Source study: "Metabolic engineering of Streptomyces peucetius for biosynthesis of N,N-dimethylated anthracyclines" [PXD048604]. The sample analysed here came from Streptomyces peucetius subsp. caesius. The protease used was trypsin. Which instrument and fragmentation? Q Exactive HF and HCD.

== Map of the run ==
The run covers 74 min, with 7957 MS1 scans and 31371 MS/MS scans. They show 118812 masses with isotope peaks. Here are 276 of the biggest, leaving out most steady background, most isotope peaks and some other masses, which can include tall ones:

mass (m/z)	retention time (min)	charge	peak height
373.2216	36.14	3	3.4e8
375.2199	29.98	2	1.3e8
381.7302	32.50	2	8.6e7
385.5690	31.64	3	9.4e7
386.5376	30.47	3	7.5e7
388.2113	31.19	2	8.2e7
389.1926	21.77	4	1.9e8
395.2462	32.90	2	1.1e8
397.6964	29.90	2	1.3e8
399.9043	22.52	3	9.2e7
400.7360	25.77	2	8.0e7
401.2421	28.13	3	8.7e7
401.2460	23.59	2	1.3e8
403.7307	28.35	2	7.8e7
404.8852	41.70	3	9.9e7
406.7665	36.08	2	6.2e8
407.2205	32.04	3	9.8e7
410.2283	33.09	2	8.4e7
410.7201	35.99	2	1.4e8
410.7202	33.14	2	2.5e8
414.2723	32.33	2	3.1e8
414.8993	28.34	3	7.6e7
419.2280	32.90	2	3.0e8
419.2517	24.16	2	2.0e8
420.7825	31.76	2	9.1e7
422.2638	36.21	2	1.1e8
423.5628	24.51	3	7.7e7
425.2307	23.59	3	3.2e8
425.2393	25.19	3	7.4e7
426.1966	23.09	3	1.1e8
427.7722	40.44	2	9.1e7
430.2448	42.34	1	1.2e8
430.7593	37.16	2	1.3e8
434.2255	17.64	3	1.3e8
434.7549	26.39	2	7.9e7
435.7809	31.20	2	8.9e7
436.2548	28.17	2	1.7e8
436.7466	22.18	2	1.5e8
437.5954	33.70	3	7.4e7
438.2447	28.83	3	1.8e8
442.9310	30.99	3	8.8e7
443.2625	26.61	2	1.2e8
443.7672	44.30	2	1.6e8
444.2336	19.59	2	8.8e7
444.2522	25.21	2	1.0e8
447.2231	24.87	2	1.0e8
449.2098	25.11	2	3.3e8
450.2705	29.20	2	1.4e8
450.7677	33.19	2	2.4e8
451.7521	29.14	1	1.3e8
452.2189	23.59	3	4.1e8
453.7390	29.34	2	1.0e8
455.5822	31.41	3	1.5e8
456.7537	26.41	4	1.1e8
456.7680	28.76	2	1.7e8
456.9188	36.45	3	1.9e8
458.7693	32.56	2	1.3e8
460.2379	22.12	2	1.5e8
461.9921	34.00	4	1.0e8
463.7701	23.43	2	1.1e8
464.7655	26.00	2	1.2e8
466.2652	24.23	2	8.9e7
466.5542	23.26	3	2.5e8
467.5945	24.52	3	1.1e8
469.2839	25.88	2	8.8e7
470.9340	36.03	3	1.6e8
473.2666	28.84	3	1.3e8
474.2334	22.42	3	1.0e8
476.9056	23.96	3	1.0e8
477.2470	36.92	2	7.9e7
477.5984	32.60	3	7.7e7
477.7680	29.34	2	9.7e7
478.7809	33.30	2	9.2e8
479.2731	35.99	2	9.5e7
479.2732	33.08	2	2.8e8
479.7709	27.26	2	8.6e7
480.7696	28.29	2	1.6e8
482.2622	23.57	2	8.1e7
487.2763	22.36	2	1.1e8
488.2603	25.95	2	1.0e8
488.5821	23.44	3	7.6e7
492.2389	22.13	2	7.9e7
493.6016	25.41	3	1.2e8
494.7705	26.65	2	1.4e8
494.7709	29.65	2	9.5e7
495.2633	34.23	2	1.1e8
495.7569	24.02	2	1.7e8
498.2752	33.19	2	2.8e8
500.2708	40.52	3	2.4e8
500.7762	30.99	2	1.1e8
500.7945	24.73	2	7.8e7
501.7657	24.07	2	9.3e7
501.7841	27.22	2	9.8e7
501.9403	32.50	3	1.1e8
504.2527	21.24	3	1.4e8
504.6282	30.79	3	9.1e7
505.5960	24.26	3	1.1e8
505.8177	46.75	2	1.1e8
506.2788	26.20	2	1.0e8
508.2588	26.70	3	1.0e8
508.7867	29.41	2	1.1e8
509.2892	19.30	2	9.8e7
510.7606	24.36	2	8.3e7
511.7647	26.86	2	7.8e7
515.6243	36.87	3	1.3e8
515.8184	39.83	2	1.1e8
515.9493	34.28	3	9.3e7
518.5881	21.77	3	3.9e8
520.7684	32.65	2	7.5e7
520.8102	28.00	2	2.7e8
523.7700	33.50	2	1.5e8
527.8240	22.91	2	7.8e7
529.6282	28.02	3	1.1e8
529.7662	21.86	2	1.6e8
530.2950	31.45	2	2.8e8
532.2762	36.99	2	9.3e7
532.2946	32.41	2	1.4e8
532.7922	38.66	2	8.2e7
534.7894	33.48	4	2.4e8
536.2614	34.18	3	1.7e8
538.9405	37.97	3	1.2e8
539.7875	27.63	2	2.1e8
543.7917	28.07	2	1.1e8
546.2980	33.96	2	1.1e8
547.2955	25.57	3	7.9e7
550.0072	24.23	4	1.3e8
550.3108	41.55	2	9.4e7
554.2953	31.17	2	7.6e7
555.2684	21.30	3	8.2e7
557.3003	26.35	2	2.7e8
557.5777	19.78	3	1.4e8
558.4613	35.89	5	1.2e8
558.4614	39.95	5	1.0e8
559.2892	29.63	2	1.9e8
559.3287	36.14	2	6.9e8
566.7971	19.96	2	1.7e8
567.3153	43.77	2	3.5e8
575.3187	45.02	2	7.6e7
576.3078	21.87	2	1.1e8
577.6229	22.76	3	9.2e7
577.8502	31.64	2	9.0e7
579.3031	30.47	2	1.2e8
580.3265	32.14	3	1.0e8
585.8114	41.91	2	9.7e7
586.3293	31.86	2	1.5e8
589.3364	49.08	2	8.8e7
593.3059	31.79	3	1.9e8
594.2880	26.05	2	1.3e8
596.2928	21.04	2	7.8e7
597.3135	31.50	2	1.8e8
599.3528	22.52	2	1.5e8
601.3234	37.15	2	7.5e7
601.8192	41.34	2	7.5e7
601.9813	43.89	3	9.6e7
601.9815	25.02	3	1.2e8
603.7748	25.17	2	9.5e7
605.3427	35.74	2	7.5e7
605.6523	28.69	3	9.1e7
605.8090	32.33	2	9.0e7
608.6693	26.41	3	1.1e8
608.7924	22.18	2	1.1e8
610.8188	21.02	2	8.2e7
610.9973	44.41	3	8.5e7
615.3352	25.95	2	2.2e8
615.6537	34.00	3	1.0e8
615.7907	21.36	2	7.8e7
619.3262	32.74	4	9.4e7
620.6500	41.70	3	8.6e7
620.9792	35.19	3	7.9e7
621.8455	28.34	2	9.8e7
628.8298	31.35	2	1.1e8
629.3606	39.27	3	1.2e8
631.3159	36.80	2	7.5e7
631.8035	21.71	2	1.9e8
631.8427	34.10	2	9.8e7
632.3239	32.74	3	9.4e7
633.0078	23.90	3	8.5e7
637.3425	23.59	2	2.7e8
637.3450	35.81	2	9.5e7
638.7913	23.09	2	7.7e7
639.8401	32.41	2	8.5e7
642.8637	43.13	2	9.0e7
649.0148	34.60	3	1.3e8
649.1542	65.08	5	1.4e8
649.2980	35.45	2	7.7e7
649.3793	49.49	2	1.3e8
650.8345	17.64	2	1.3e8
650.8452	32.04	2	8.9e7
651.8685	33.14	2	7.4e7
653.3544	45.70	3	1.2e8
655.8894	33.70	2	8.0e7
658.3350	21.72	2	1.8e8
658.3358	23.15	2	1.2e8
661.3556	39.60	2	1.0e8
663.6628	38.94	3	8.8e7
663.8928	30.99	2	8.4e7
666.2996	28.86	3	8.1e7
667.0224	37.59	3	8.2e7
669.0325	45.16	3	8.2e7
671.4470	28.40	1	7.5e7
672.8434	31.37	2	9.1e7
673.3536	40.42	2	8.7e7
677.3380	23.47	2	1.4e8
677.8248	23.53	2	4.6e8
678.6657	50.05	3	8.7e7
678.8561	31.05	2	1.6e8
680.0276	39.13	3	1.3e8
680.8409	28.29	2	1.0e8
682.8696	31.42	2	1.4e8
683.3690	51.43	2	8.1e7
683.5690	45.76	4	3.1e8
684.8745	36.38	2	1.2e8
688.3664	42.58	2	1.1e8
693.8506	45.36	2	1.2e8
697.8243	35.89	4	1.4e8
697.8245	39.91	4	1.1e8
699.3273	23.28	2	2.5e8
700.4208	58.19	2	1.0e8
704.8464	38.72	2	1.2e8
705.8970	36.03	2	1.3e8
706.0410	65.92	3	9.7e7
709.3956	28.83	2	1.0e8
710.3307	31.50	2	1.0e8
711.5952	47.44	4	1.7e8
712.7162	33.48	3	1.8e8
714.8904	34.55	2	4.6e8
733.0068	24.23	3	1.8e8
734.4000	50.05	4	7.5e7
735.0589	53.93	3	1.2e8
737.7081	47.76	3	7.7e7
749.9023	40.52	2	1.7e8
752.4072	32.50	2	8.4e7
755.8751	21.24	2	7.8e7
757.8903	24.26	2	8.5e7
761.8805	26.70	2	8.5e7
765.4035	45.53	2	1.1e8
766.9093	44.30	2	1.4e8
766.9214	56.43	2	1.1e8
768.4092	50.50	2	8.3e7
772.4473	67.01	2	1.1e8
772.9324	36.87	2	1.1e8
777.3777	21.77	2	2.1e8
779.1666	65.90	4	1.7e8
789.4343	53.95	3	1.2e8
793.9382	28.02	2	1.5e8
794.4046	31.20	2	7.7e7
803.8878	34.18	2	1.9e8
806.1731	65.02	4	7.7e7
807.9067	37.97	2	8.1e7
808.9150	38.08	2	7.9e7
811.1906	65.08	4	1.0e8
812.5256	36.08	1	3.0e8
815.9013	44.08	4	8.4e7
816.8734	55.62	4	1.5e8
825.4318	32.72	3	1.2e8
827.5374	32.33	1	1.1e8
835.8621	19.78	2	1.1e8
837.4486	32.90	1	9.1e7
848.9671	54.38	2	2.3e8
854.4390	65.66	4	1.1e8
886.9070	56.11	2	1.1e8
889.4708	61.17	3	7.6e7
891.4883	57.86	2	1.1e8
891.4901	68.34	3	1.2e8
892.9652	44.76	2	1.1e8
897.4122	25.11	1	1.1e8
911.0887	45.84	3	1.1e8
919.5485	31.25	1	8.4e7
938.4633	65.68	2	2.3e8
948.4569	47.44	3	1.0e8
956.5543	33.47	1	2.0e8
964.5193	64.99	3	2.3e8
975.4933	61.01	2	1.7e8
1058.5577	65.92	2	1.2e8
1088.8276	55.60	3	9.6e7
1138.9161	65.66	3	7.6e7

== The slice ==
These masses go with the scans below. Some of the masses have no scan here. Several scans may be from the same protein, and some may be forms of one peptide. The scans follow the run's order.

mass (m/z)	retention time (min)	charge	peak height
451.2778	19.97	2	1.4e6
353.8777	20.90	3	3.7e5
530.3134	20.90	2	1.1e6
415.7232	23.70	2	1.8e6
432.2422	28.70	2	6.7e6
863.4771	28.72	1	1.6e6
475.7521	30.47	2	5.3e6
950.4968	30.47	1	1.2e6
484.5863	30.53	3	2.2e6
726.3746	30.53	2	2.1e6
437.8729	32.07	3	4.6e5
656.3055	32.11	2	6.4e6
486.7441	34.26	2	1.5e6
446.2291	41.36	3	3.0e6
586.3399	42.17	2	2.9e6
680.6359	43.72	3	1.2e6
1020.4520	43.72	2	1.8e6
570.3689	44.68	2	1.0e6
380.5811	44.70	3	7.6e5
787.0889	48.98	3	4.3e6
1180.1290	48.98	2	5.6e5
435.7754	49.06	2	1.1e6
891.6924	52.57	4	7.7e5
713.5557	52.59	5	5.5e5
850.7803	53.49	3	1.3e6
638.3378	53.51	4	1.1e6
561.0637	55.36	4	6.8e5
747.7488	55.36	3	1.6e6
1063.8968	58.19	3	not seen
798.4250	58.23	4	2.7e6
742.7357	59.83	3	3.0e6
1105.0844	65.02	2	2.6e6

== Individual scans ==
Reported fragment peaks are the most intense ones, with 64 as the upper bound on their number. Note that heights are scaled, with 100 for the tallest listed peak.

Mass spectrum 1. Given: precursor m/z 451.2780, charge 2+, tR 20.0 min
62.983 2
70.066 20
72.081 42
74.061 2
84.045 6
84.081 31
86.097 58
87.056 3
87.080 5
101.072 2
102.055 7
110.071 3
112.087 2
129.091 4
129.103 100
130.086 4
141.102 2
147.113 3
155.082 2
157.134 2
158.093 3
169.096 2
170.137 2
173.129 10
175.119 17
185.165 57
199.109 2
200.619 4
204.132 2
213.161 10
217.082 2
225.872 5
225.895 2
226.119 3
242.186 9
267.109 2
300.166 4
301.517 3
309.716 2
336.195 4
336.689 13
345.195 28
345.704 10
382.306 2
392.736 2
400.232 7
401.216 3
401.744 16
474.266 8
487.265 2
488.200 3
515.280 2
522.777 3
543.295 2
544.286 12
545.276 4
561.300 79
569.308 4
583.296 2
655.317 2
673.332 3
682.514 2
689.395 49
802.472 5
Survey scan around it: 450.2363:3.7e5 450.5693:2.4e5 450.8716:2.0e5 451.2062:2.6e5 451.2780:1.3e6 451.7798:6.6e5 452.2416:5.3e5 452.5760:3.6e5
Assignment: VLKSEGLR, favoured
Source protein: Carbamoyl phosphate synthase large chain (carB, A0ABY6I2E7), if the peptide is right
Peak assignments: 72.08 imm(V), 84.05 imm(E-H2O), 84.08 imm(K-NH3), 86.10 imm(L/I), 102.06 imm(E), 112.09 imm(R-NH3), 158.09 y1-NH3, 175.12 y1, 185.17 a2, 213.16 b2, 217.08 internal SE, 242.19 internal LK, 336.20 y6-H2O²⁺, 336.69 y6-NH3²⁺, 345.20 y6²⁺, 392.74 y7-H2O²⁺, 401.74 y7²⁺, 474.27 y4, 543.30 y5-H2O, 561.30 y5, 689.40 y6, 802.47 y7

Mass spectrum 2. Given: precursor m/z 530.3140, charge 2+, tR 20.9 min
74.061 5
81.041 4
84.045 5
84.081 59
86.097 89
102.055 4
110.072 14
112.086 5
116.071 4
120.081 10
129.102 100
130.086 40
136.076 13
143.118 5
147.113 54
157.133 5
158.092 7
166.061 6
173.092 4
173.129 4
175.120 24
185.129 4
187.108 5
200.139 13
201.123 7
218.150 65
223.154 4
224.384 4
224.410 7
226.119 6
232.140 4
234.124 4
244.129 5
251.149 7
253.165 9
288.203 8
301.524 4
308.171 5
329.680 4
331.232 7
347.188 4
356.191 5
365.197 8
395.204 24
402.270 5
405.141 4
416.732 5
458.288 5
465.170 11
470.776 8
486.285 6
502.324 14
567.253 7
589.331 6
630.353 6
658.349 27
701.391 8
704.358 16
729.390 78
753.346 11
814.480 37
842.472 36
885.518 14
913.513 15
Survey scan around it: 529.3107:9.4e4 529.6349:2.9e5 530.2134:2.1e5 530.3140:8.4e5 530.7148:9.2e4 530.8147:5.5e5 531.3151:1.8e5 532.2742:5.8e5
Assignment: LRASTEAIAK, probable
Source protein: Carbamoyl phosphate synthase large chain (carB, A0ABY6I2E7)
Peak assignments: 74.06 imm(T), 84.05 imm(E-H2O), 84.08 imm(K-NH3), 86.10 imm(L/I), 102.06 imm(E), 112.09 imm(R-NH3), 129.10 y1-H2O, 130.09 y1-NH3, 147.11 y1, 157.13 internal AI-CO, 185.13 internal AI, 200.14 y2-H2O, 201.12 y2-NH3, 218.15 y2, 253.17 b2-NH3, 308.17 y6-NH3²⁺, 329.68 b6²⁺, 331.23 y3, 356.19 b7-H2O²⁺, 365.20 b7²⁺, 402.27 y4, 630.35 a6, 658.35 b6, 701.39 y7-H2O, 729.39 b7, 814.48 a8, 842.47 b8, 885.52 a9, 913.51 b9

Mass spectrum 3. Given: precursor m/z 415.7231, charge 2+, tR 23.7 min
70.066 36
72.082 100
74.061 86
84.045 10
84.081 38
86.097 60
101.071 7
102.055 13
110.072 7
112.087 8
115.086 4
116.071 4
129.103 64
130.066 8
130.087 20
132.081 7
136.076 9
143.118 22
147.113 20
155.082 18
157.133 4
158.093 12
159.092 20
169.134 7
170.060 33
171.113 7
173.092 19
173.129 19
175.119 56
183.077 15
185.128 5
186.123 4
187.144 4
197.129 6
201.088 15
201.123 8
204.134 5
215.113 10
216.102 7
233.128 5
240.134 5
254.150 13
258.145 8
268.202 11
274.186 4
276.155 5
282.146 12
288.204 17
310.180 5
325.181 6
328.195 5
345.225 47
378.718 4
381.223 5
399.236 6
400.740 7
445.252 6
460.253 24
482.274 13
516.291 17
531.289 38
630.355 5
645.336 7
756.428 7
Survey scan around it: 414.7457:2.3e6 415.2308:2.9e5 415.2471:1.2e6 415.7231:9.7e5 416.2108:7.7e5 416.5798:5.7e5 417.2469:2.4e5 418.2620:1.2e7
Assignment: EAVADGLR, secure
Source protein: FAD-binding protein (OGH68_27955, A0ABY6IGU8)
Peak assignments: 72.08 imm(V), 84.05 imm(E-H2O), 86.10 imm(L/I), 102.06 a1, 112.09 imm(R-NH3), 143.12 internal AV-CO, 158.09 y1-NH3, 171.11 internal AV, 173.09 a2, 175.12 y1, 183.08 b2-H2O, 201.09 b2, 282.15 b3-H2O, 288.20 y2, 328.20 y3-NH3, 345.23 y3, 460.25 y4, 531.29 y5, 630.36 y6

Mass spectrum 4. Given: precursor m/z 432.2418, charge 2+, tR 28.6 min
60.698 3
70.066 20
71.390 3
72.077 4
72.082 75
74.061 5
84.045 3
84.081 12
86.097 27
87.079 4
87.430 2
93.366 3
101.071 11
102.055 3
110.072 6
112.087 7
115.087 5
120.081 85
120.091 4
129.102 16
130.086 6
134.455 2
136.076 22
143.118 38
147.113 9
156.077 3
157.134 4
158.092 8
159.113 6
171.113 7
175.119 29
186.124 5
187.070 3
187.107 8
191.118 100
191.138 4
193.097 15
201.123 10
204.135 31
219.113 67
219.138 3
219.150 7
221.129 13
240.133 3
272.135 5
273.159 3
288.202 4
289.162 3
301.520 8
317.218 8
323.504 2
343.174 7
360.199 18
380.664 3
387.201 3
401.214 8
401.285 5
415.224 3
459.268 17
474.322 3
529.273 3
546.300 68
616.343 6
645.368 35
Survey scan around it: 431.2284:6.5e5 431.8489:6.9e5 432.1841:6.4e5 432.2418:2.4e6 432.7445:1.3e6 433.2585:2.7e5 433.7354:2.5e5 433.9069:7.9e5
Assignment: AFVSVANR, secure
Source protein: Carbamoyl phosphate synthase large chain (carB, A0ABY6I2E7)
Peak assignments: 72.08 imm(V), 112.09 imm(R-NH3), 120.08 imm(F), 143.12 internal VA-CO, 158.09 y1-NH3, 159.11 internal VS-CO, 171.11 internal VA, 175.12 y1, 187.11 internal VS, 191.12 a2, 219.11 b2, 272.14 y2-NH3, 289.16 y2, 343.17 y3-NH3, 360.20 y3, 387.20 b4-H2O, 459.27 y4, 529.27 y5-NH3, 546.30 y5, 645.37 y6

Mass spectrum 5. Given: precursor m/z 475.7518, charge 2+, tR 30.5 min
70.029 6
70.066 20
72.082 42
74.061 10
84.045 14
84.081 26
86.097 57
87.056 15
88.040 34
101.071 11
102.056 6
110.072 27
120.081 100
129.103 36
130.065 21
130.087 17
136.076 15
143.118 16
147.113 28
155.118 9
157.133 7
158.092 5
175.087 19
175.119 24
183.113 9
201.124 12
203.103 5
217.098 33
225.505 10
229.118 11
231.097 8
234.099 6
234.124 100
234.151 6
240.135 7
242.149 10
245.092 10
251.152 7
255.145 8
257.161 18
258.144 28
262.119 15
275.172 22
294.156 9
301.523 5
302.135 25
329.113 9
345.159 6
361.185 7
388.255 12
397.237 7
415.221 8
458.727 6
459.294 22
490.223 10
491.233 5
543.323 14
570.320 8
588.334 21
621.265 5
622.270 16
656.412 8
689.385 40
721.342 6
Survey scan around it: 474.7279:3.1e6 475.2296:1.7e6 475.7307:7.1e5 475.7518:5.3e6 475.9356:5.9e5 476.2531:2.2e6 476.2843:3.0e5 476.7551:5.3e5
Assignment: NFTEALQK, secure
Source protein: Carbamoyl phosphate synthase large chain (carB, A0ABY6I2E7)
Peak assignments: 74.06 imm(T), 84.05 imm(E-H2O), 84.08 imm(K-NH3), 86.10 imm(L/I), 87.06 a1, 101.07 imm(Q), 102.06 imm(E), 120.08 imm(F), 129.10 y1-H2O, 130.09 y1-NH3, 147.11 y1, 203.10 internal TE-CO, 231.10 internal TE, 234.12 a2, 242.15 internal LQ, 245.09 b2-NH3, 257.16 y2-H2O, 258.14 y2-NH3, 262.12 b2, 275.17 y2, 302.14 internal TEA, 345.16 b3-H2O, 388.26 y3, 415.22 internal TEAL, 459.29 y4, 570.32 y5-H2O, 588.33 y5, 689.39 y6

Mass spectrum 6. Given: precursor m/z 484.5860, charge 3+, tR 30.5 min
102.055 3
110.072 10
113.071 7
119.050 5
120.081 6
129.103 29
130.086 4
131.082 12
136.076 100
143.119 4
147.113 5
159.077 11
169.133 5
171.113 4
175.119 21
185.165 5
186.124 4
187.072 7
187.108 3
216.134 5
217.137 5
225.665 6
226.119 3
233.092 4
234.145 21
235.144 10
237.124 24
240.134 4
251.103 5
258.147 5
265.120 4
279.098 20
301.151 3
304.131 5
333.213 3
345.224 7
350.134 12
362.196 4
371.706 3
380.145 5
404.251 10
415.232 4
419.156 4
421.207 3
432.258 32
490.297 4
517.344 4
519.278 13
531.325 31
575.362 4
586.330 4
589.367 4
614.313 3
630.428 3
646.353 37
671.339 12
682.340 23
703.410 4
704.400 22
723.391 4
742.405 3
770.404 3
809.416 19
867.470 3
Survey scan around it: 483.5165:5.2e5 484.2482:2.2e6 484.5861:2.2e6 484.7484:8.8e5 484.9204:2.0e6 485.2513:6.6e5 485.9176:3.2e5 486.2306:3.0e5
Assignment: LGKDAEGVYDAVSK, secure
Peak assignments: 102.06 imm(E), 129.10 y1-H2O, 130.09 y1-NH3, 136.08 imm(Y), 143.12 a2, 147.11 y1, 171.11 b2, 216.13 y2-H2O, 234.15 y2, 240.13 internal AVS-H2O, 258.15 internal AVS, 301.15 internal GKD, 333.21 y3, 350.13 internal YDA, 404.25 y4, 519.28 y5, 614.31 b6, 671.34 b7, 682.34 y6, 742.41 a8, 770.40 b8
Likely also present: GTYDVSGLR [z=2] - 159.08 b2, 175.12 y1, 345.22 y3, 432.26 y4, 531.33 y5, 646.35 y6, 809.42 y7

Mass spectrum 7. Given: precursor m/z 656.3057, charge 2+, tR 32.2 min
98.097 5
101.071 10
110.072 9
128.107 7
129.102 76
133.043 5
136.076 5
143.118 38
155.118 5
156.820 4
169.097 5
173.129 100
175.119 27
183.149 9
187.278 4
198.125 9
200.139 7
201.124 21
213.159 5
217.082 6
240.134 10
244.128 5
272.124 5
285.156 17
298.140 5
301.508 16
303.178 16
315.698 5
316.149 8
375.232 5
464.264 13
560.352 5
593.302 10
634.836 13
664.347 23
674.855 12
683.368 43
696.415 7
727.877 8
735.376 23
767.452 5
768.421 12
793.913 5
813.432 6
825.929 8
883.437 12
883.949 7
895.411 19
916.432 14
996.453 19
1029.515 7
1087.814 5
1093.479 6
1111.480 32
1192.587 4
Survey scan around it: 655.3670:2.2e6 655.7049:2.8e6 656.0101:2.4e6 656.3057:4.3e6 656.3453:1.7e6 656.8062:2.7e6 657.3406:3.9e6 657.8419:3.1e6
Assignment: TVDTC(+57.02)AAEFAAR, secure
Source protein: Carbamoyl phosphate synthase large chain (carB, A0ABY6I2E7)
Peak assignments: 133.04 imm(C(cam)), 173.13 a2, 175.12 y1, 201.12 b2, 217.08 internal DT, 272.12 internal AAE, 298.14 b3-H2O, 316.15 b3, 464.26 y4, 593.30 y5, 664.35 y6, 735.38 y7, 895.41 y8, 996.45 y9, 1093.48 y10-H2O, 1111.48 y10

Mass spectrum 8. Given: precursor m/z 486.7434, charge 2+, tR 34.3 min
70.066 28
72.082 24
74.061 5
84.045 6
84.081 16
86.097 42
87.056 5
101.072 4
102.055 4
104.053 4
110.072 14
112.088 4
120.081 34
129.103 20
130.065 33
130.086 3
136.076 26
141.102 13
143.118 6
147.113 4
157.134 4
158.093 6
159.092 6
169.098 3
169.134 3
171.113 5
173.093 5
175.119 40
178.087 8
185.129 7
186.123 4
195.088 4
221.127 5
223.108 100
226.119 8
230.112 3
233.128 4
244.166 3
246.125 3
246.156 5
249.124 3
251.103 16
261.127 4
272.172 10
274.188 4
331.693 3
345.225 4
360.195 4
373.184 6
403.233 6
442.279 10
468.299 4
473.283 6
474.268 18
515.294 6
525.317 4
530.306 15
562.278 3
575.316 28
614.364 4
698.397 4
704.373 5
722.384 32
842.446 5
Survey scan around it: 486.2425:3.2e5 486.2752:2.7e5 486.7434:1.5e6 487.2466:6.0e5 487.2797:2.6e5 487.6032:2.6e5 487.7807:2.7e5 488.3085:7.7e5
Assignment: SYFTAVER, secure
Source protein: FAD-binding protein (OGH68_27955, A0ABY6IGU8)
Peak assignments: 72.08 imm(V), 74.06 imm(T), 84.05 imm(E-H2O), 102.06 imm(E), 112.09 imm(R-NH3), 120.08 imm(F), 136.08 imm(Y), 143.12 internal AV-CO, 158.09 y1-NH3, 171.11 internal AV, 173.09 internal TA, 175.12 y1, 221.13 internal FT-CO, 223.11 a2, 249.12 internal FT, 251.10 b2, 403.23 y3, 474.27 y4, 575.32 y5, 704.37 y6-H2O, 722.38 y6

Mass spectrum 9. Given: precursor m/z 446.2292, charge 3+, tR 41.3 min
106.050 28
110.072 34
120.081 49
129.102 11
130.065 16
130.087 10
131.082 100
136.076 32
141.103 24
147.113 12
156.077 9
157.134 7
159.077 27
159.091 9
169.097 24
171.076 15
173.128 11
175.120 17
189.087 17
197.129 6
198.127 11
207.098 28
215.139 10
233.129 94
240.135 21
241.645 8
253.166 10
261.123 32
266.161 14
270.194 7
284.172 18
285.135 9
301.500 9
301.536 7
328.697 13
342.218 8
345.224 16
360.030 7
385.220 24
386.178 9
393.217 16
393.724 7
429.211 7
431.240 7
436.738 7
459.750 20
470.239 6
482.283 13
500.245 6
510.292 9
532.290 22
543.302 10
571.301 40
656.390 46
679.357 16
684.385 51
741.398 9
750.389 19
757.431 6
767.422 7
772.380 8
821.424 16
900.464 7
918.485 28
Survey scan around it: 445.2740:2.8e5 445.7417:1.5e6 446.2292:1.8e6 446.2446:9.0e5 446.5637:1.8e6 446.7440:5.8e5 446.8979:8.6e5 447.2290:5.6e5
Assignment: no confident match

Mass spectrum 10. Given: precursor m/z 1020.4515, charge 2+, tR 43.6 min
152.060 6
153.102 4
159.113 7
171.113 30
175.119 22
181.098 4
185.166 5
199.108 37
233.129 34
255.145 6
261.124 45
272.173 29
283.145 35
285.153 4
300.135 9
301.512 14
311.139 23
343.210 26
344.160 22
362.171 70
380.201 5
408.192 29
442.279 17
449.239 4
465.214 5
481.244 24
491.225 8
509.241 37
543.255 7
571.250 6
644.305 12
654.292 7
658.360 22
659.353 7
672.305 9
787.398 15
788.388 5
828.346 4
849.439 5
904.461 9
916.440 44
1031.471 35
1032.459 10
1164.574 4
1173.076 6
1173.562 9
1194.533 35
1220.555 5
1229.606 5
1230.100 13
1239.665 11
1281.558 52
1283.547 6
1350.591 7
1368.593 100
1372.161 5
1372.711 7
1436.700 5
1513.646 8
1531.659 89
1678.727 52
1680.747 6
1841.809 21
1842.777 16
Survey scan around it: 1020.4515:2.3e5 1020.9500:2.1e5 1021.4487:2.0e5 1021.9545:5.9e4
Assignment: TPYFYSSYDEESEVAPR, secure
Source protein: Carbamoyl phosphate synthase large chain (carB, A0ABY6I2E7)
Peak assignments: 171.11 a2, 175.12 y1, 181.10 b2-H2O, 199.11 b2, 233.13 internal PY-CO, 255.15 y2-NH3, 261.12 internal PY, 272.17 y2, 283.15 internal YF-CO, 311.14 internal YF, 343.21 y3, 344.16 b3-H2O, 362.17 b3, 408.19 internal PYF, 442.28 y4, 481.24 a4, 509.24 b4, 644.31 a5, 654.29 b5-H2O, 658.36 y6, 672.31 b5, 787.40 y7, 916.44 y8, 1031.47 y9, 1194.53 y10, 1281.56 y11, 1350.59 y12-H2O, 1368.59 y12, 1513.65 y13-H2O, 1531.66 y13, 1678.73 y14

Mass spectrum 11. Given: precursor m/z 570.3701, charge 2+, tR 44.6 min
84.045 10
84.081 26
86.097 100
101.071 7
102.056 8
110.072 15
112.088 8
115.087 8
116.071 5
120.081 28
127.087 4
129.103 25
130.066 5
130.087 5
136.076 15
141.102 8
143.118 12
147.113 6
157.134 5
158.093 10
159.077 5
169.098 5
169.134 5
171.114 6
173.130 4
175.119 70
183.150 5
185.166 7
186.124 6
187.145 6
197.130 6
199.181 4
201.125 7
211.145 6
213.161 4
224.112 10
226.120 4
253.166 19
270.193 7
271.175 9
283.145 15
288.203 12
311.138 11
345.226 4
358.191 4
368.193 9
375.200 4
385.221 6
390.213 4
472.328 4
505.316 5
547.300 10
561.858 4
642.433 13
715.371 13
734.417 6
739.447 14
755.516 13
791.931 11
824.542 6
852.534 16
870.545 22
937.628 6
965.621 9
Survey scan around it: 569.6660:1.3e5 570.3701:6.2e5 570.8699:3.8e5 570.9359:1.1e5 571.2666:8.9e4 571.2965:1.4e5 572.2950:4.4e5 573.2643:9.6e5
Assignment: LRDIGIAIIR, secure
Source protein: Carbamoyl phosphate synthase large chain (carB, A0ABY6I2E7)
Peak assignments: 86.10 imm(L/I), 112.09 imm(R-NH3), 143.12 internal IG-CO, 158.09 y1-NH3, 171.11 internal IG, 175.12 y1, 253.17 b2-NH3, 270.19 b2, 271.18 y2-NH3, 288.20 y2, 368.19 b3-NH3, 385.22 b3, 472.33 y4, 505.32 y9-NH3²⁺, 561.86 prec-NH3²⁺, 642.43 y6, 739.45 b7, 755.52 y7, 824.54 a8, 852.53 b8, 870.55 y8, 937.63 a9, 965.62 b9

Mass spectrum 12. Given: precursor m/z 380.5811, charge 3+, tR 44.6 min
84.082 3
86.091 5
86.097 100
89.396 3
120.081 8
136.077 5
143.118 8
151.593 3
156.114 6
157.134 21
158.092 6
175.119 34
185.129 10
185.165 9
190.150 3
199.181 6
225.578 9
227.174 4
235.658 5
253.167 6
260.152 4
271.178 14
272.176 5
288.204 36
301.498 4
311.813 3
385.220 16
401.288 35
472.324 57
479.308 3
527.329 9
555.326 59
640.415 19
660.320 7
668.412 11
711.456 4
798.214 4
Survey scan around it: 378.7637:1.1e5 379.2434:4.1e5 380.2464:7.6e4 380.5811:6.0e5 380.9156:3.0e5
The same neutral mass as scan 11, in a different charge state and at about the same time. Recurring here: that scan's b3, y1, y2 and y4.
Assignment: LRDIGIAIIR, secure
Source protein: Carbamoyl phosphate synthase large chain (carB, A0ABY6I2E7)
Peak assignments: 86.10 imm(L/I), 157.13 internal IA-CO, 158.09 y1-NH3, 175.12 y1, 185.13 internal IA, 199.18 internal II-CO, 227.17 internal II, 253.17 b2-NH3, 271.18 y2-NH3, 288.20 y2, 385.22 b3, 401.29 y3, 472.32 y4, 527.33 a5, 555.33 b5, 640.42 a6, 668.41 b6

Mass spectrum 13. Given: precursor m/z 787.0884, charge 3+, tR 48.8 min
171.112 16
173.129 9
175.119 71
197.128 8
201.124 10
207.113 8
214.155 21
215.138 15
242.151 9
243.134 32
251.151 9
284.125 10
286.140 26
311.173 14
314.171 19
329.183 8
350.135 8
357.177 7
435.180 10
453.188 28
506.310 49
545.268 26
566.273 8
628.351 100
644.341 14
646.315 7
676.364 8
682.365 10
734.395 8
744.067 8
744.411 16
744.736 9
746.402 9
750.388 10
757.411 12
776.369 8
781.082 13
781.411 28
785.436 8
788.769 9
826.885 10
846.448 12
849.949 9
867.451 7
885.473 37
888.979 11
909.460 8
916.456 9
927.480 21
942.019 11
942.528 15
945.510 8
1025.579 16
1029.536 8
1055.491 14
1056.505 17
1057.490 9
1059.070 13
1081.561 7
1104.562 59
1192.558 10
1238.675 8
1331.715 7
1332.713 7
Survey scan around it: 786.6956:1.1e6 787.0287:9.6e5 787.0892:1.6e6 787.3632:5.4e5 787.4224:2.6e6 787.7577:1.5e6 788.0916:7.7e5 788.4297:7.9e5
Assignment: LEAYIAESTEISPTRPVLVDR, probable
Source protein: Carbamoyl phosphate synthase large chain (carB, A0ABY6I2E7)
Peak assignments: 175.12 y1, 215.14 a2, 243.13 b2, 286.14 internal SPT, 314.17 b3, 781.08 prec-H2O³⁺, 781.41 prec-NH3³⁺, 785.44 y14²⁺, 849.95 y15²⁺, 885.47 y16²⁺, 942.02 y17²⁺, 942.53 y17²⁺ 13C, 1059.07 y19²⁺

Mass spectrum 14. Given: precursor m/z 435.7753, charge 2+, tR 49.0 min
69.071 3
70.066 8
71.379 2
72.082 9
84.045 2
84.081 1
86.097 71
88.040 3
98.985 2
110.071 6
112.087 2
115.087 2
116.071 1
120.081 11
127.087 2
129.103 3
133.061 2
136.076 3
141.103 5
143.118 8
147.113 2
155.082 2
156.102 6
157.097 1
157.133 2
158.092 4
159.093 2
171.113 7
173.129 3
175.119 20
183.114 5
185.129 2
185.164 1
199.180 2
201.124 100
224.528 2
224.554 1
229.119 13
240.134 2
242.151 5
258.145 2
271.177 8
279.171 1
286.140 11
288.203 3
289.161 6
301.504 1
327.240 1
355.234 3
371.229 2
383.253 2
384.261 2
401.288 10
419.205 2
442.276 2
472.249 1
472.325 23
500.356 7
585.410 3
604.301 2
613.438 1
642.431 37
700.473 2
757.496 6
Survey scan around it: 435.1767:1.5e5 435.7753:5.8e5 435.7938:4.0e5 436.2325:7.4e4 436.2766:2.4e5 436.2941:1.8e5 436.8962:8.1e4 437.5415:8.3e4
Compared with scan 12, this peptide measures about 269.19 Da lighter. Recurring here: that scan's y1, y2, y3 and y4. Moved by the same mass: that scan's b5 to 286.14 (b3 here).
Assignment: DIGIAIIR, secure
Source protein: Carbamoyl phosphate synthase large chain (carB, A0ABY6I2E7)
Peak assignments: 86.10 imm(L/I), 88.04 a1, 112.09 imm(R-NH3), 157.13 internal IA-CO, 158.09 y1-NH3, 175.12 y1, 185.13 internal IA, 201.12 a2, 229.12 b2, 242.15 internal GIA, 258.15 a3, 271.18 y2-NH3, 286.14 b3, 288.20 y2, 355.23 internal IGIA, 384.26 y3-NH3, 401.29 y3, 472.33 y4, 585.41 y5, 642.43 y6
Likely also present: IGSLVLLR [z=2] - 171.11 b2, 371.23 b4, 500.36 y4, 613.44 y5, 700.47 y6, 757.50 y7

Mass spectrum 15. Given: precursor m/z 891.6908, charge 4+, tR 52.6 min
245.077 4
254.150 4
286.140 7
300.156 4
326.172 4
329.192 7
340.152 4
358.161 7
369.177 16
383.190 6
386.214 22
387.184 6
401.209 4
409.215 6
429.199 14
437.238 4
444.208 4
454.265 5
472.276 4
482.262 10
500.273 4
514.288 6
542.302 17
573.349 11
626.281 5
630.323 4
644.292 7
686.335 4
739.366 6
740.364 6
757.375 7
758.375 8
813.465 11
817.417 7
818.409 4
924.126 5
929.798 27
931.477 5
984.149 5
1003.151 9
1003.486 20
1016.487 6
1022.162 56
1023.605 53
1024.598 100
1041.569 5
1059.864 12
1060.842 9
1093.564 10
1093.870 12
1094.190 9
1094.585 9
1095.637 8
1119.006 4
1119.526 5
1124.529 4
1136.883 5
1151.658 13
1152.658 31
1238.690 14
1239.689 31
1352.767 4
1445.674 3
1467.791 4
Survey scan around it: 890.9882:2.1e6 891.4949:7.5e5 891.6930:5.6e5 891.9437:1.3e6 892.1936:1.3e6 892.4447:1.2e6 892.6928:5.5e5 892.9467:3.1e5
Assignment: GVETLGGYPVVVRPSFTMGGAGSGFAHDEDELRR, probable
Source protein: Carbamoyl phosphate synthase large chain (carB, A0ABY6I2E7)
Peak assignments: 286.14 b3, 340.15 internal DEL-H2O, 358.16 internal DEL, 369.18 b4-H2O, 387.18 b4, 409.22 y6²⁺, 472.28 a5, 482.26 b5-H2O, 500.27 b5, 573.35 y4, 817.42 y6, 929.80 y26³⁺, 984.15 y27³⁺, 1003.15 y28³⁺, 1003.49 y28³⁺ 13C, 1022.16 y29³⁺, 1059.86 y30³⁺, 1119.01 y21²⁺
Likely also present: ALEDLSGAPISAIGVGPGR [z=2] - 329.19 y3, 386.21 y4, 429.20 b4, 542.30 y6, 686.34 b7, 757.38 b8, 813.47 y9, 1151.66 y13, 1238.69 y14

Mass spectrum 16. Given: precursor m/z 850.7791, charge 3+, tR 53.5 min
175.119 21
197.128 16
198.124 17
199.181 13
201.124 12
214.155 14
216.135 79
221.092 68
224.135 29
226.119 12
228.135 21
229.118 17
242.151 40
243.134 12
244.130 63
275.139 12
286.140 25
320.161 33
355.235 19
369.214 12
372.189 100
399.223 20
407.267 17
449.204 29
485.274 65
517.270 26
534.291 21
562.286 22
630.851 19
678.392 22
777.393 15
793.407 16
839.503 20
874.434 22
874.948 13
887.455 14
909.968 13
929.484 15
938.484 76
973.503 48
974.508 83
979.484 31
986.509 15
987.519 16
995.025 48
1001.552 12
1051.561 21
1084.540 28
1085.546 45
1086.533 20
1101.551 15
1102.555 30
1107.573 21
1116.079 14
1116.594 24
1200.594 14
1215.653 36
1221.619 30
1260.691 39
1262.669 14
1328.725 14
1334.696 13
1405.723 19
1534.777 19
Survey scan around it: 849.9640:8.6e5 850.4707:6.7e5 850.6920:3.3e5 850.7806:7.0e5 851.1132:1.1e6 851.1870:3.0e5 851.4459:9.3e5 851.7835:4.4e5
Assignment: YGVELIGANVEAINKGEDRDLFK, secure
Source protein: Carbamoyl phosphate synthase large chain (carB, A0ABY6I2E7)
Peak assignments: 221.09 b2, 242.15 internal IGA, 286.14 internal GVE, 320.16 b3, 355.24 internal LIGA, 399.22 internal GVEL, 407.27 y3, 449.20 b4, 534.29 a5, 562.29 b5, 678.39 y5, 793.41 y6, 909.97 y16²⁺, 929.48 y17-H2O²⁺, 938.48 y17²⁺, 979.48 y8, 986.51 y18-NH3²⁺, 995.03 y18²⁺, 1051.56 y19²⁺, 1107.57 y9, 1116.08 y20²⁺, 1221.62 y10, 1334.70 y11, 1405.72 y12, 1534.78 y13

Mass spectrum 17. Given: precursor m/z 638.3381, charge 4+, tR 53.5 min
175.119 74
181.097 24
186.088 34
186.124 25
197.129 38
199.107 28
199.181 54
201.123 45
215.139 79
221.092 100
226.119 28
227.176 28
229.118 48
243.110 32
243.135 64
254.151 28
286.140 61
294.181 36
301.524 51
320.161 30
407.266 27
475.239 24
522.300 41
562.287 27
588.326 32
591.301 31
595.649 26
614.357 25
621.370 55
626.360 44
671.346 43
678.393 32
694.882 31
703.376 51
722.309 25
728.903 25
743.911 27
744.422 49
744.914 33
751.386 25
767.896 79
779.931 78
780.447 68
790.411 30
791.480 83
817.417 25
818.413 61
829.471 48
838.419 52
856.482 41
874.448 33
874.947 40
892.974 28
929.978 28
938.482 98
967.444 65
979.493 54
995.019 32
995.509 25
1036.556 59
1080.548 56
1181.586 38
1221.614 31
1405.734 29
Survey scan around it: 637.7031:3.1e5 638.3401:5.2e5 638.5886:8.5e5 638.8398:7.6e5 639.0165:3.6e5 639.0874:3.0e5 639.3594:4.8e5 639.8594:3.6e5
The same neutral mass as scan 16, at another charge and at about the same time. Shared peaks include that scan's b5, y3, y5, y8, y10, y12, y17²⁺ and y18²⁺.
Assignment: YGVELIGANVEAINKGEDRDLFK, secure
Source protein: Carbamoyl phosphate synthase large chain (carB, A0ABY6I2E7)
Peak assignments: 221.09 b2, 243.11 internal GAN, 286.14 internal GVE, 294.18 y2, 320.16 b3, 407.27 y3, 522.30 y4, 562.29 b5, 678.39 y5, 703.38 y12²⁺, 767.90 y13²⁺, 874.45 y15²⁺, 874.95 y15²⁺ 13C, 929.98 y17-NH3²⁺, 938.48 y17²⁺, 979.49 y8, 995.02 y18²⁺, 1221.61 y10, 1405.73 y12

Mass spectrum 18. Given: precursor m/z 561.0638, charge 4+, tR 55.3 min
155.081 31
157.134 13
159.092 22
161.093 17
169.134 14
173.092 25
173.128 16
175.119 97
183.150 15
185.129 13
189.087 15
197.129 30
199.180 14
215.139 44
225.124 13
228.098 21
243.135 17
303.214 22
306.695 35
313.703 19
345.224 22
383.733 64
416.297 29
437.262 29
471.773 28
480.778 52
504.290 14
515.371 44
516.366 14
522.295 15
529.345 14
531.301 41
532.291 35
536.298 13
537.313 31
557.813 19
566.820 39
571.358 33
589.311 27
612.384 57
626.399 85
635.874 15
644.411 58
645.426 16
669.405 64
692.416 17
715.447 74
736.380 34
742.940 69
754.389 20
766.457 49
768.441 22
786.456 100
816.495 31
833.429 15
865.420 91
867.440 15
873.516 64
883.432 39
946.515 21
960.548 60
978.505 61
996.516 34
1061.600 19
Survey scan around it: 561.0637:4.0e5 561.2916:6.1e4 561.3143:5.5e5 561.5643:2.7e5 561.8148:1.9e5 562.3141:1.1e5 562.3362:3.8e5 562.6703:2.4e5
Assignment: ELVAHGFELLATSGTAEVLKR, secure
Source protein: Carbamoyl phosphate synthase large chain (carB, A0ABY6I2E7)
Peak assignments: 155.08 internal AT-H2O, 157.13 internal LA-CO, 161.09 internal TS-CO, 173.09 internal AT, 175.12 y1, 185.13 internal LA, 189.09 internal TS, 215.14 a2, 225.12 b2-H2O, 243.14 b2, 303.21 y2, 313.70 y5-H2O²⁺, 416.30 y3, 437.26 y8²⁺, 471.77 y9-H2O²⁺, 480.78 y9²⁺, 515.37 y4, 522.30 y10-H2O²⁺, 531.30 y10²⁺, 532.29 b5-H2O, 557.81 y11-H2O²⁺, 566.82 y11²⁺, 589.31 b6-H2O, 626.40 y5-H2O, 644.41 y5, 715.45 y6, 736.38 b7-H2O, 754.39 b7, 816.50 y7, 865.42 b8-H2O, 873.52 y8, 883.43 b8, 960.55 y9, 978.51 b9-H2O, 996.52 b9, 1061.60 y10

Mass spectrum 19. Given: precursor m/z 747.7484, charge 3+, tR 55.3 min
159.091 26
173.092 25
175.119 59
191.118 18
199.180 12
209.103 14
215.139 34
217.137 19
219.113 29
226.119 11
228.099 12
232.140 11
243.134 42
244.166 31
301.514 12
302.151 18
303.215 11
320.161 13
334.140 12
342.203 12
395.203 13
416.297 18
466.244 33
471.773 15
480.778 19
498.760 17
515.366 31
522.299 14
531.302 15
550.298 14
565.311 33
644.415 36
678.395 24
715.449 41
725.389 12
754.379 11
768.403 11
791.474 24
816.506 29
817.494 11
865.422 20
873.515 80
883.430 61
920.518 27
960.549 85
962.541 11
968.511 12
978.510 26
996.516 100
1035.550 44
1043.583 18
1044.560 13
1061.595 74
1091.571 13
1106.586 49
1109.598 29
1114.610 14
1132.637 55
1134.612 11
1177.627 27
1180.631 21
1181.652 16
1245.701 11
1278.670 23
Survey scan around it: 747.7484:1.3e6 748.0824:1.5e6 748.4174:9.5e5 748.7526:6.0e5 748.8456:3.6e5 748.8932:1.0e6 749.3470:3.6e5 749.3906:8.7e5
The same neutral mass as scan 18, in a different charge state and at about the same time. Shared peaks include scan 18's y4, y5, y6, y8, y9, y9²⁺, y10 and y10²⁺.
Assignment: ELVAHGFELLATSGTAEVLKR, secure
Source protein: Carbamoyl phosphate synthase large chain (carB, A0ABY6I2E7)
Peak assignments: 173.09 internal AT, 175.12 y1, 209.10 internal AH, 215.14 a2, 243.13 b2, 303.22 y2, 334.14 internal GFE, 342.20 b3, 416.30 y3, 471.77 y9-H2O²⁺, 480.78 y9²⁺, 498.76 b9²⁺, 515.37 y4, 522.30 y10-H2O²⁺, 531.30 y10²⁺, 550.30 b5, 644.42 y5, 715.45 y6, 865.42 b8-H2O, 873.52 y8, 883.43 b8, 960.55 y9, 978.51 b9-H2O, 996.52 b9, 1043.58 y10-H2O, 1044.56 y10-NH3, 1061.60 y10, 1109.60 b10, 1132.64 y11, 1180.63 b11

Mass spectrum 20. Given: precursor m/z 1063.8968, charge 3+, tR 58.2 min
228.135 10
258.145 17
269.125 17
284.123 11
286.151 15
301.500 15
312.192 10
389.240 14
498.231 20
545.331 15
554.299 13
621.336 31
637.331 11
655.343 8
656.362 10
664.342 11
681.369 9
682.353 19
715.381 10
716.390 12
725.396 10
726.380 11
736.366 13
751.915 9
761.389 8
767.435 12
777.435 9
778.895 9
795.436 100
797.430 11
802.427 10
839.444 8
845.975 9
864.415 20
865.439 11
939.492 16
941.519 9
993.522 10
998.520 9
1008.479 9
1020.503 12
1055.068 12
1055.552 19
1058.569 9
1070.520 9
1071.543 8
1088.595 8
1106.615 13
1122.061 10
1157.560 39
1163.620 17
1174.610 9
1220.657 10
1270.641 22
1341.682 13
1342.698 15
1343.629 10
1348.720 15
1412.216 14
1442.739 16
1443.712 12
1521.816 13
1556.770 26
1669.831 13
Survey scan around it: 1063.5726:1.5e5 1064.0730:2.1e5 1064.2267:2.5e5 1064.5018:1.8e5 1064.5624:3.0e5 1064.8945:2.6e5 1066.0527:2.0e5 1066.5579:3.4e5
Assignment: ERPDALLPTLGGQTALNTAISMHEQGVLEK, secure
Source protein: Carbamoyl phosphate synthase large chain (carB, A0ABY6I2E7)
Peak assignments: 228.14 internal LN, 258.15 y2-H2O, 269.13 b2-NH3, 284.12 internal PDA, 286.15 b2, 312.19 internal LPT, 389.24 y3, 498.23 b4, 545.33 y5, 656.36 y6-NH3, 664.34 b6-H2O, 682.35 b6, 716.39 b14-H2O²⁺, 725.40 b14²⁺, 751.92 b15-H2O²⁺, 767.44 a7, 777.44 b7-H2O, 778.90 y14²⁺, 795.44 b7, 802.43 y7, 939.49 y8, 993.52 b9, 1070.52 y9, 1088.60 b10-H2O, 1106.62 b10, 1157.56 y10, 1163.62 b11, 1220.66 b12, 1270.64 y11, 1341.68 y12, 1342.70 b26-H2O²⁺, 1348.72 b13, 1442.74 y13, 1521.82 y29-H2O²⁺, 1556.77 y14, 1669.83 y15

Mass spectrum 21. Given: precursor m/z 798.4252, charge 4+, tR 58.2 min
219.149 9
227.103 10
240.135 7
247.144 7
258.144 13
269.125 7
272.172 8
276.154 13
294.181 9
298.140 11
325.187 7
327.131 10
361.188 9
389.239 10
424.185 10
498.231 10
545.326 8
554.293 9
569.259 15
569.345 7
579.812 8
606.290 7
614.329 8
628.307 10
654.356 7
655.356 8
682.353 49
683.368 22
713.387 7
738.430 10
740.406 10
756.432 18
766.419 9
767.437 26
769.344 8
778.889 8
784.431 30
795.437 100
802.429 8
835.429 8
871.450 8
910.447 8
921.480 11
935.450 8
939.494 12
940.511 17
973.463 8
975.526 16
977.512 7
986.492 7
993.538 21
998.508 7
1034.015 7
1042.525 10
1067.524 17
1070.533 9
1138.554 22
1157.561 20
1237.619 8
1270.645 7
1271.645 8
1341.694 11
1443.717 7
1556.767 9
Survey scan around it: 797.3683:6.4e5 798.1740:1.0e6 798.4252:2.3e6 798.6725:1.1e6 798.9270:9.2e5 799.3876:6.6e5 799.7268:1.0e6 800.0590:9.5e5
Assignment: ERPDALLPTLGGQTALNTAISMHEQGVLEK as its M+1 isotope, secure
Source protein: Carbamoyl phosphate synthase large chain (carB, A0ABY6I2E7)
Peak assignments: 258.14 y2-H2O, 269.13 b2-NH3, 276.15 y2, 389.24 y3, 498.23 b4, 545.33 y5, 554.29 internal PTLGGQ, 569.26 b5, 654.36 a6, 655.36 a6 13C, 682.35 b6, 767.44 a7, 778.89 y14²⁺, 784.43 y7-H2O, 795.44 b7, 802.43 y7, 835.43 y15²⁺, 921.48 y17²⁺, 939.49 y8, 975.53 b9-H2O, 993.54 b9, 1034.02 y20-NH3²⁺, 1042.53 y20²⁺, 1070.53 y9, 1157.56 y10, 1270.65 y11, 1271.65 y11 13C, 1341.69 y12, 1556.77 y14

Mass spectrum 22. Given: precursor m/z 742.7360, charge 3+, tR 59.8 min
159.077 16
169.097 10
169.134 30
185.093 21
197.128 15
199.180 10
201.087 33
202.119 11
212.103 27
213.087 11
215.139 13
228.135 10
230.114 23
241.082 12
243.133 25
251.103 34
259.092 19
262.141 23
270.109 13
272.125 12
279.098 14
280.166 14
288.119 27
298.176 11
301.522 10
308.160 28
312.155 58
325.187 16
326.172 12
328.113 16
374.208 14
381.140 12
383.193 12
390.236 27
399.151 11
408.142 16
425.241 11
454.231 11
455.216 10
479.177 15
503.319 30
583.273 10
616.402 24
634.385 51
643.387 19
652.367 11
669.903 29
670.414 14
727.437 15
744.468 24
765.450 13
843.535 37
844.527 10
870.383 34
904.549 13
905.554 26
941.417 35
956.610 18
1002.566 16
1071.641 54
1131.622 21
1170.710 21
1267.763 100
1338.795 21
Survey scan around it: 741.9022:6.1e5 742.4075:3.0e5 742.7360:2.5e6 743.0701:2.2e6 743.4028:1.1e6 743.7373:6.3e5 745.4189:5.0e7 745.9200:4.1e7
Assignment: QTIEESAEAPVDIVQILKDK, secure
Peak assignments: 159.08 internal SA, 169.10 internal AP, 169.13 internal PV-CO, 197.13 internal PV, 201.09 internal AE, 202.12 a2, 212.10 b2-H2O, 213.09 b2-NH3, 215.14 internal TI, 228.14 internal VQ, 230.11 b2, 241.08 internal EE-H2O, 243.13 internal IE, 259.09 internal EE, 262.14 y2, 270.11 internal ESA-H2O, 272.13 internal AEA, 288.12 internal ESA, 312.16 internal PVD, 325.19 b3-H2O, 326.17 b3-NH3, 383.19 internal APVD, 390.24 y3, 425.24 internal PVDI, 454.23 b4-H2O, 455.22 b4-NH3, 503.32 y4, 583.27 b5-H2O, 616.40 y5, 634.39 y11²⁺, 652.37 internal PVDIVQ, 669.90 y12²⁺, 727.44 y6-NH3, 744.47 y6, 843.54 y7, 870.38 b8-H2O, 941.42 b9-H2O, 956.61 y8, 1071.64 y9, 1170.71 y10, 1267.76 y11, 1338.80 y12

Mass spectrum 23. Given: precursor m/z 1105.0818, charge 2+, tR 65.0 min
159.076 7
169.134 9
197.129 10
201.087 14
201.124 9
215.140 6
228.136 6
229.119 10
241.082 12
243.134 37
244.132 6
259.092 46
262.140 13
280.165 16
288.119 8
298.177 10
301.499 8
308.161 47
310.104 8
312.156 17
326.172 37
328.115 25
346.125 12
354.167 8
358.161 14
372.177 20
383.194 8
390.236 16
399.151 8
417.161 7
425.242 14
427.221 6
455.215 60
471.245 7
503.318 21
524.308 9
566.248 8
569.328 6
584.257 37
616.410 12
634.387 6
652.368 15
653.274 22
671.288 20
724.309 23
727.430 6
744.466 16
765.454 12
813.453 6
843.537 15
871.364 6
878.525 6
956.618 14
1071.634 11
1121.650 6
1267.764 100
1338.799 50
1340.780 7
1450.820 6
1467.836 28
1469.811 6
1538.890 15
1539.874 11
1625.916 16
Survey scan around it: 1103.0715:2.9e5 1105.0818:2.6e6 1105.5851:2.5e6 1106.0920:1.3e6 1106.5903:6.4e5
Against scan 22, this peptide measures about 17.04 Da lighter. Recurring here: scan 22's y5, y6, y7, y8, y9, y11, y11²⁺ and y12.
Assignment: (-17.03)-QTIEESAEAPVDIVQILKDK, secure
Peak assignments: 159.08 internal SA, 169.13 internal PV-CO, 197.13 internal PV, 201.09 internal AE, 201.12 internal DI-CO, 215.14 internal TI, 228.14 internal VQ, 229.12 internal DI, 241.08 internal EE-H2O, 243.13 internal IE, 244.13 y2-H2O, 259.09 internal EE, 262.14 y2, 288.12 internal ESA, 298.18 a3, 308.16 b3-H2O, 312.16 internal PVD, 326.17 b3, 328.12 internal EES-H2O, 346.13 internal EES, 354.17 internal IEE-H2O, 372.18 internal IEE, 383.19 internal APVD, 390.24 y3, 417.16 internal EESA, 425.24 internal PVDI, 427.22 a4, 455.22 b4, 503.32 y4, 524.31 internal PVDIV, 566.25 b5-H2O, 584.26 b5, 616.41 y5, 634.39 y11²⁺, 652.37 internal PVDIVQ, 653.27 b6-H2O, 671.29 b6, 724.31 b7-H2O, 727.43 y6-NH3, 744.47 y6, 813.45 y15²⁺, 843.54 y7, 871.36 b8, 956.62 y8, 1071.63 y9, 1267.76 y11, 1338.80 y12, 1450.82 y13-NH3, 1467.84 y13, 1538.89 y14, 1625.92 y15

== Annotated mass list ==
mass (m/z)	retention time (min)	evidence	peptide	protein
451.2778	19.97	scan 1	VLKSEGLR (uncertain)	carB, if the peptide is right
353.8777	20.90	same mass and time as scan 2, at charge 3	LRASTEAIAK	carB
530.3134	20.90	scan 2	LRASTEAIAK	carB
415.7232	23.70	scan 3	EAVADGLR	FAD-binding protein (A0ABY6IGU8)
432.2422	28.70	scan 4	AFVSVANR	carB
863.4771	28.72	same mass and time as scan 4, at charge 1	AFVSVANR	carB
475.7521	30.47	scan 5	NFTEALQK	carB
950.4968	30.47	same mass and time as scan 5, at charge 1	NFTEALQK	carB
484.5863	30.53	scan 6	LGKDAEGVYDAVSK	-
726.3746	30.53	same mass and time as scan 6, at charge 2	LGKDAEGVYDAVSK	-
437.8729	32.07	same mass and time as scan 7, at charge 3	TVDTC(+57.02)AAEFAAR	carB
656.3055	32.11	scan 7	TVDTC(+57.02)AAEFAAR	carB
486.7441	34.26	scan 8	SYFTAVER	FAD-binding protein (A0ABY6IGU8)
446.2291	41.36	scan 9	not assigned	-
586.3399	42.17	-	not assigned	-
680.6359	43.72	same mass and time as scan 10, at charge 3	TPYFYSSYDEESEVAPR	carB
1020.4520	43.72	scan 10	TPYFYSSYDEESEVAPR	carB
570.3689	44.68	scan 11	LRDIGIAIIR	carB
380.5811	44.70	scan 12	LRDIGIAIIR	carB
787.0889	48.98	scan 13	LEAYIAESTEISPTRPVLVDR	carB
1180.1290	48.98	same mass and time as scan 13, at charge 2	LEAYIAESTEISPTRPVLVDR	carB
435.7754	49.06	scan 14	DIGIAIIR	carB
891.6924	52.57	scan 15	GVETLGGYPVVVRPSFTMGGAGSGFAHDEDELRR	carB
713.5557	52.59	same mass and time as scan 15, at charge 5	GVETLGGYPVVVRPSFTMGGAGSGFAHDEDELRR	carB
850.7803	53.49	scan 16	YGVELIGANVEAINKGEDRDLFK	carB
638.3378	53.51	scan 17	YGVELIGANVEAINKGEDRDLFK	carB
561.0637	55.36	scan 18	ELVAHGFELLATSGTAEVLKR	carB
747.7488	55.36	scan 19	ELVAHGFELLATSGTAEVLKR	carB
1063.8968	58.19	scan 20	ERPDALLPTLGGQTALNTAISMHEQGVLEK	carB
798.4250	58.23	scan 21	ERPDALLPTLGGQTALNTAISMHEQGVLEK as its M+1 isotope	carB
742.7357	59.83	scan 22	QTIEESAEAPVDIVQILKDK	-
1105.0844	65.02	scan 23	(-17.03)-QTIEESAEAPVDIVQILKDK	-

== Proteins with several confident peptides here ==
- Scans 2, 4, 5, 7, 10, 11, 12, 13, 14, 15, 16, 17, 18, 19, 20 and 21: 12 peptides of Carbamoyl phosphate synthase large chain (carB, A0ABY6I2E7). These scans cover residues 81-133, 163-196, 270-279, 395-402, 528-556, 737-757, 812-821, 963-970 and 981-1001 of its 1102 residues. Scan 1 may belong here too.
- Scans 3 and 8: 2 peptides of FAD-binding protein (OGH68_27955, A0ABY6IGU8). These scans cover residues 41-48 and 376-383 of its 439 residues.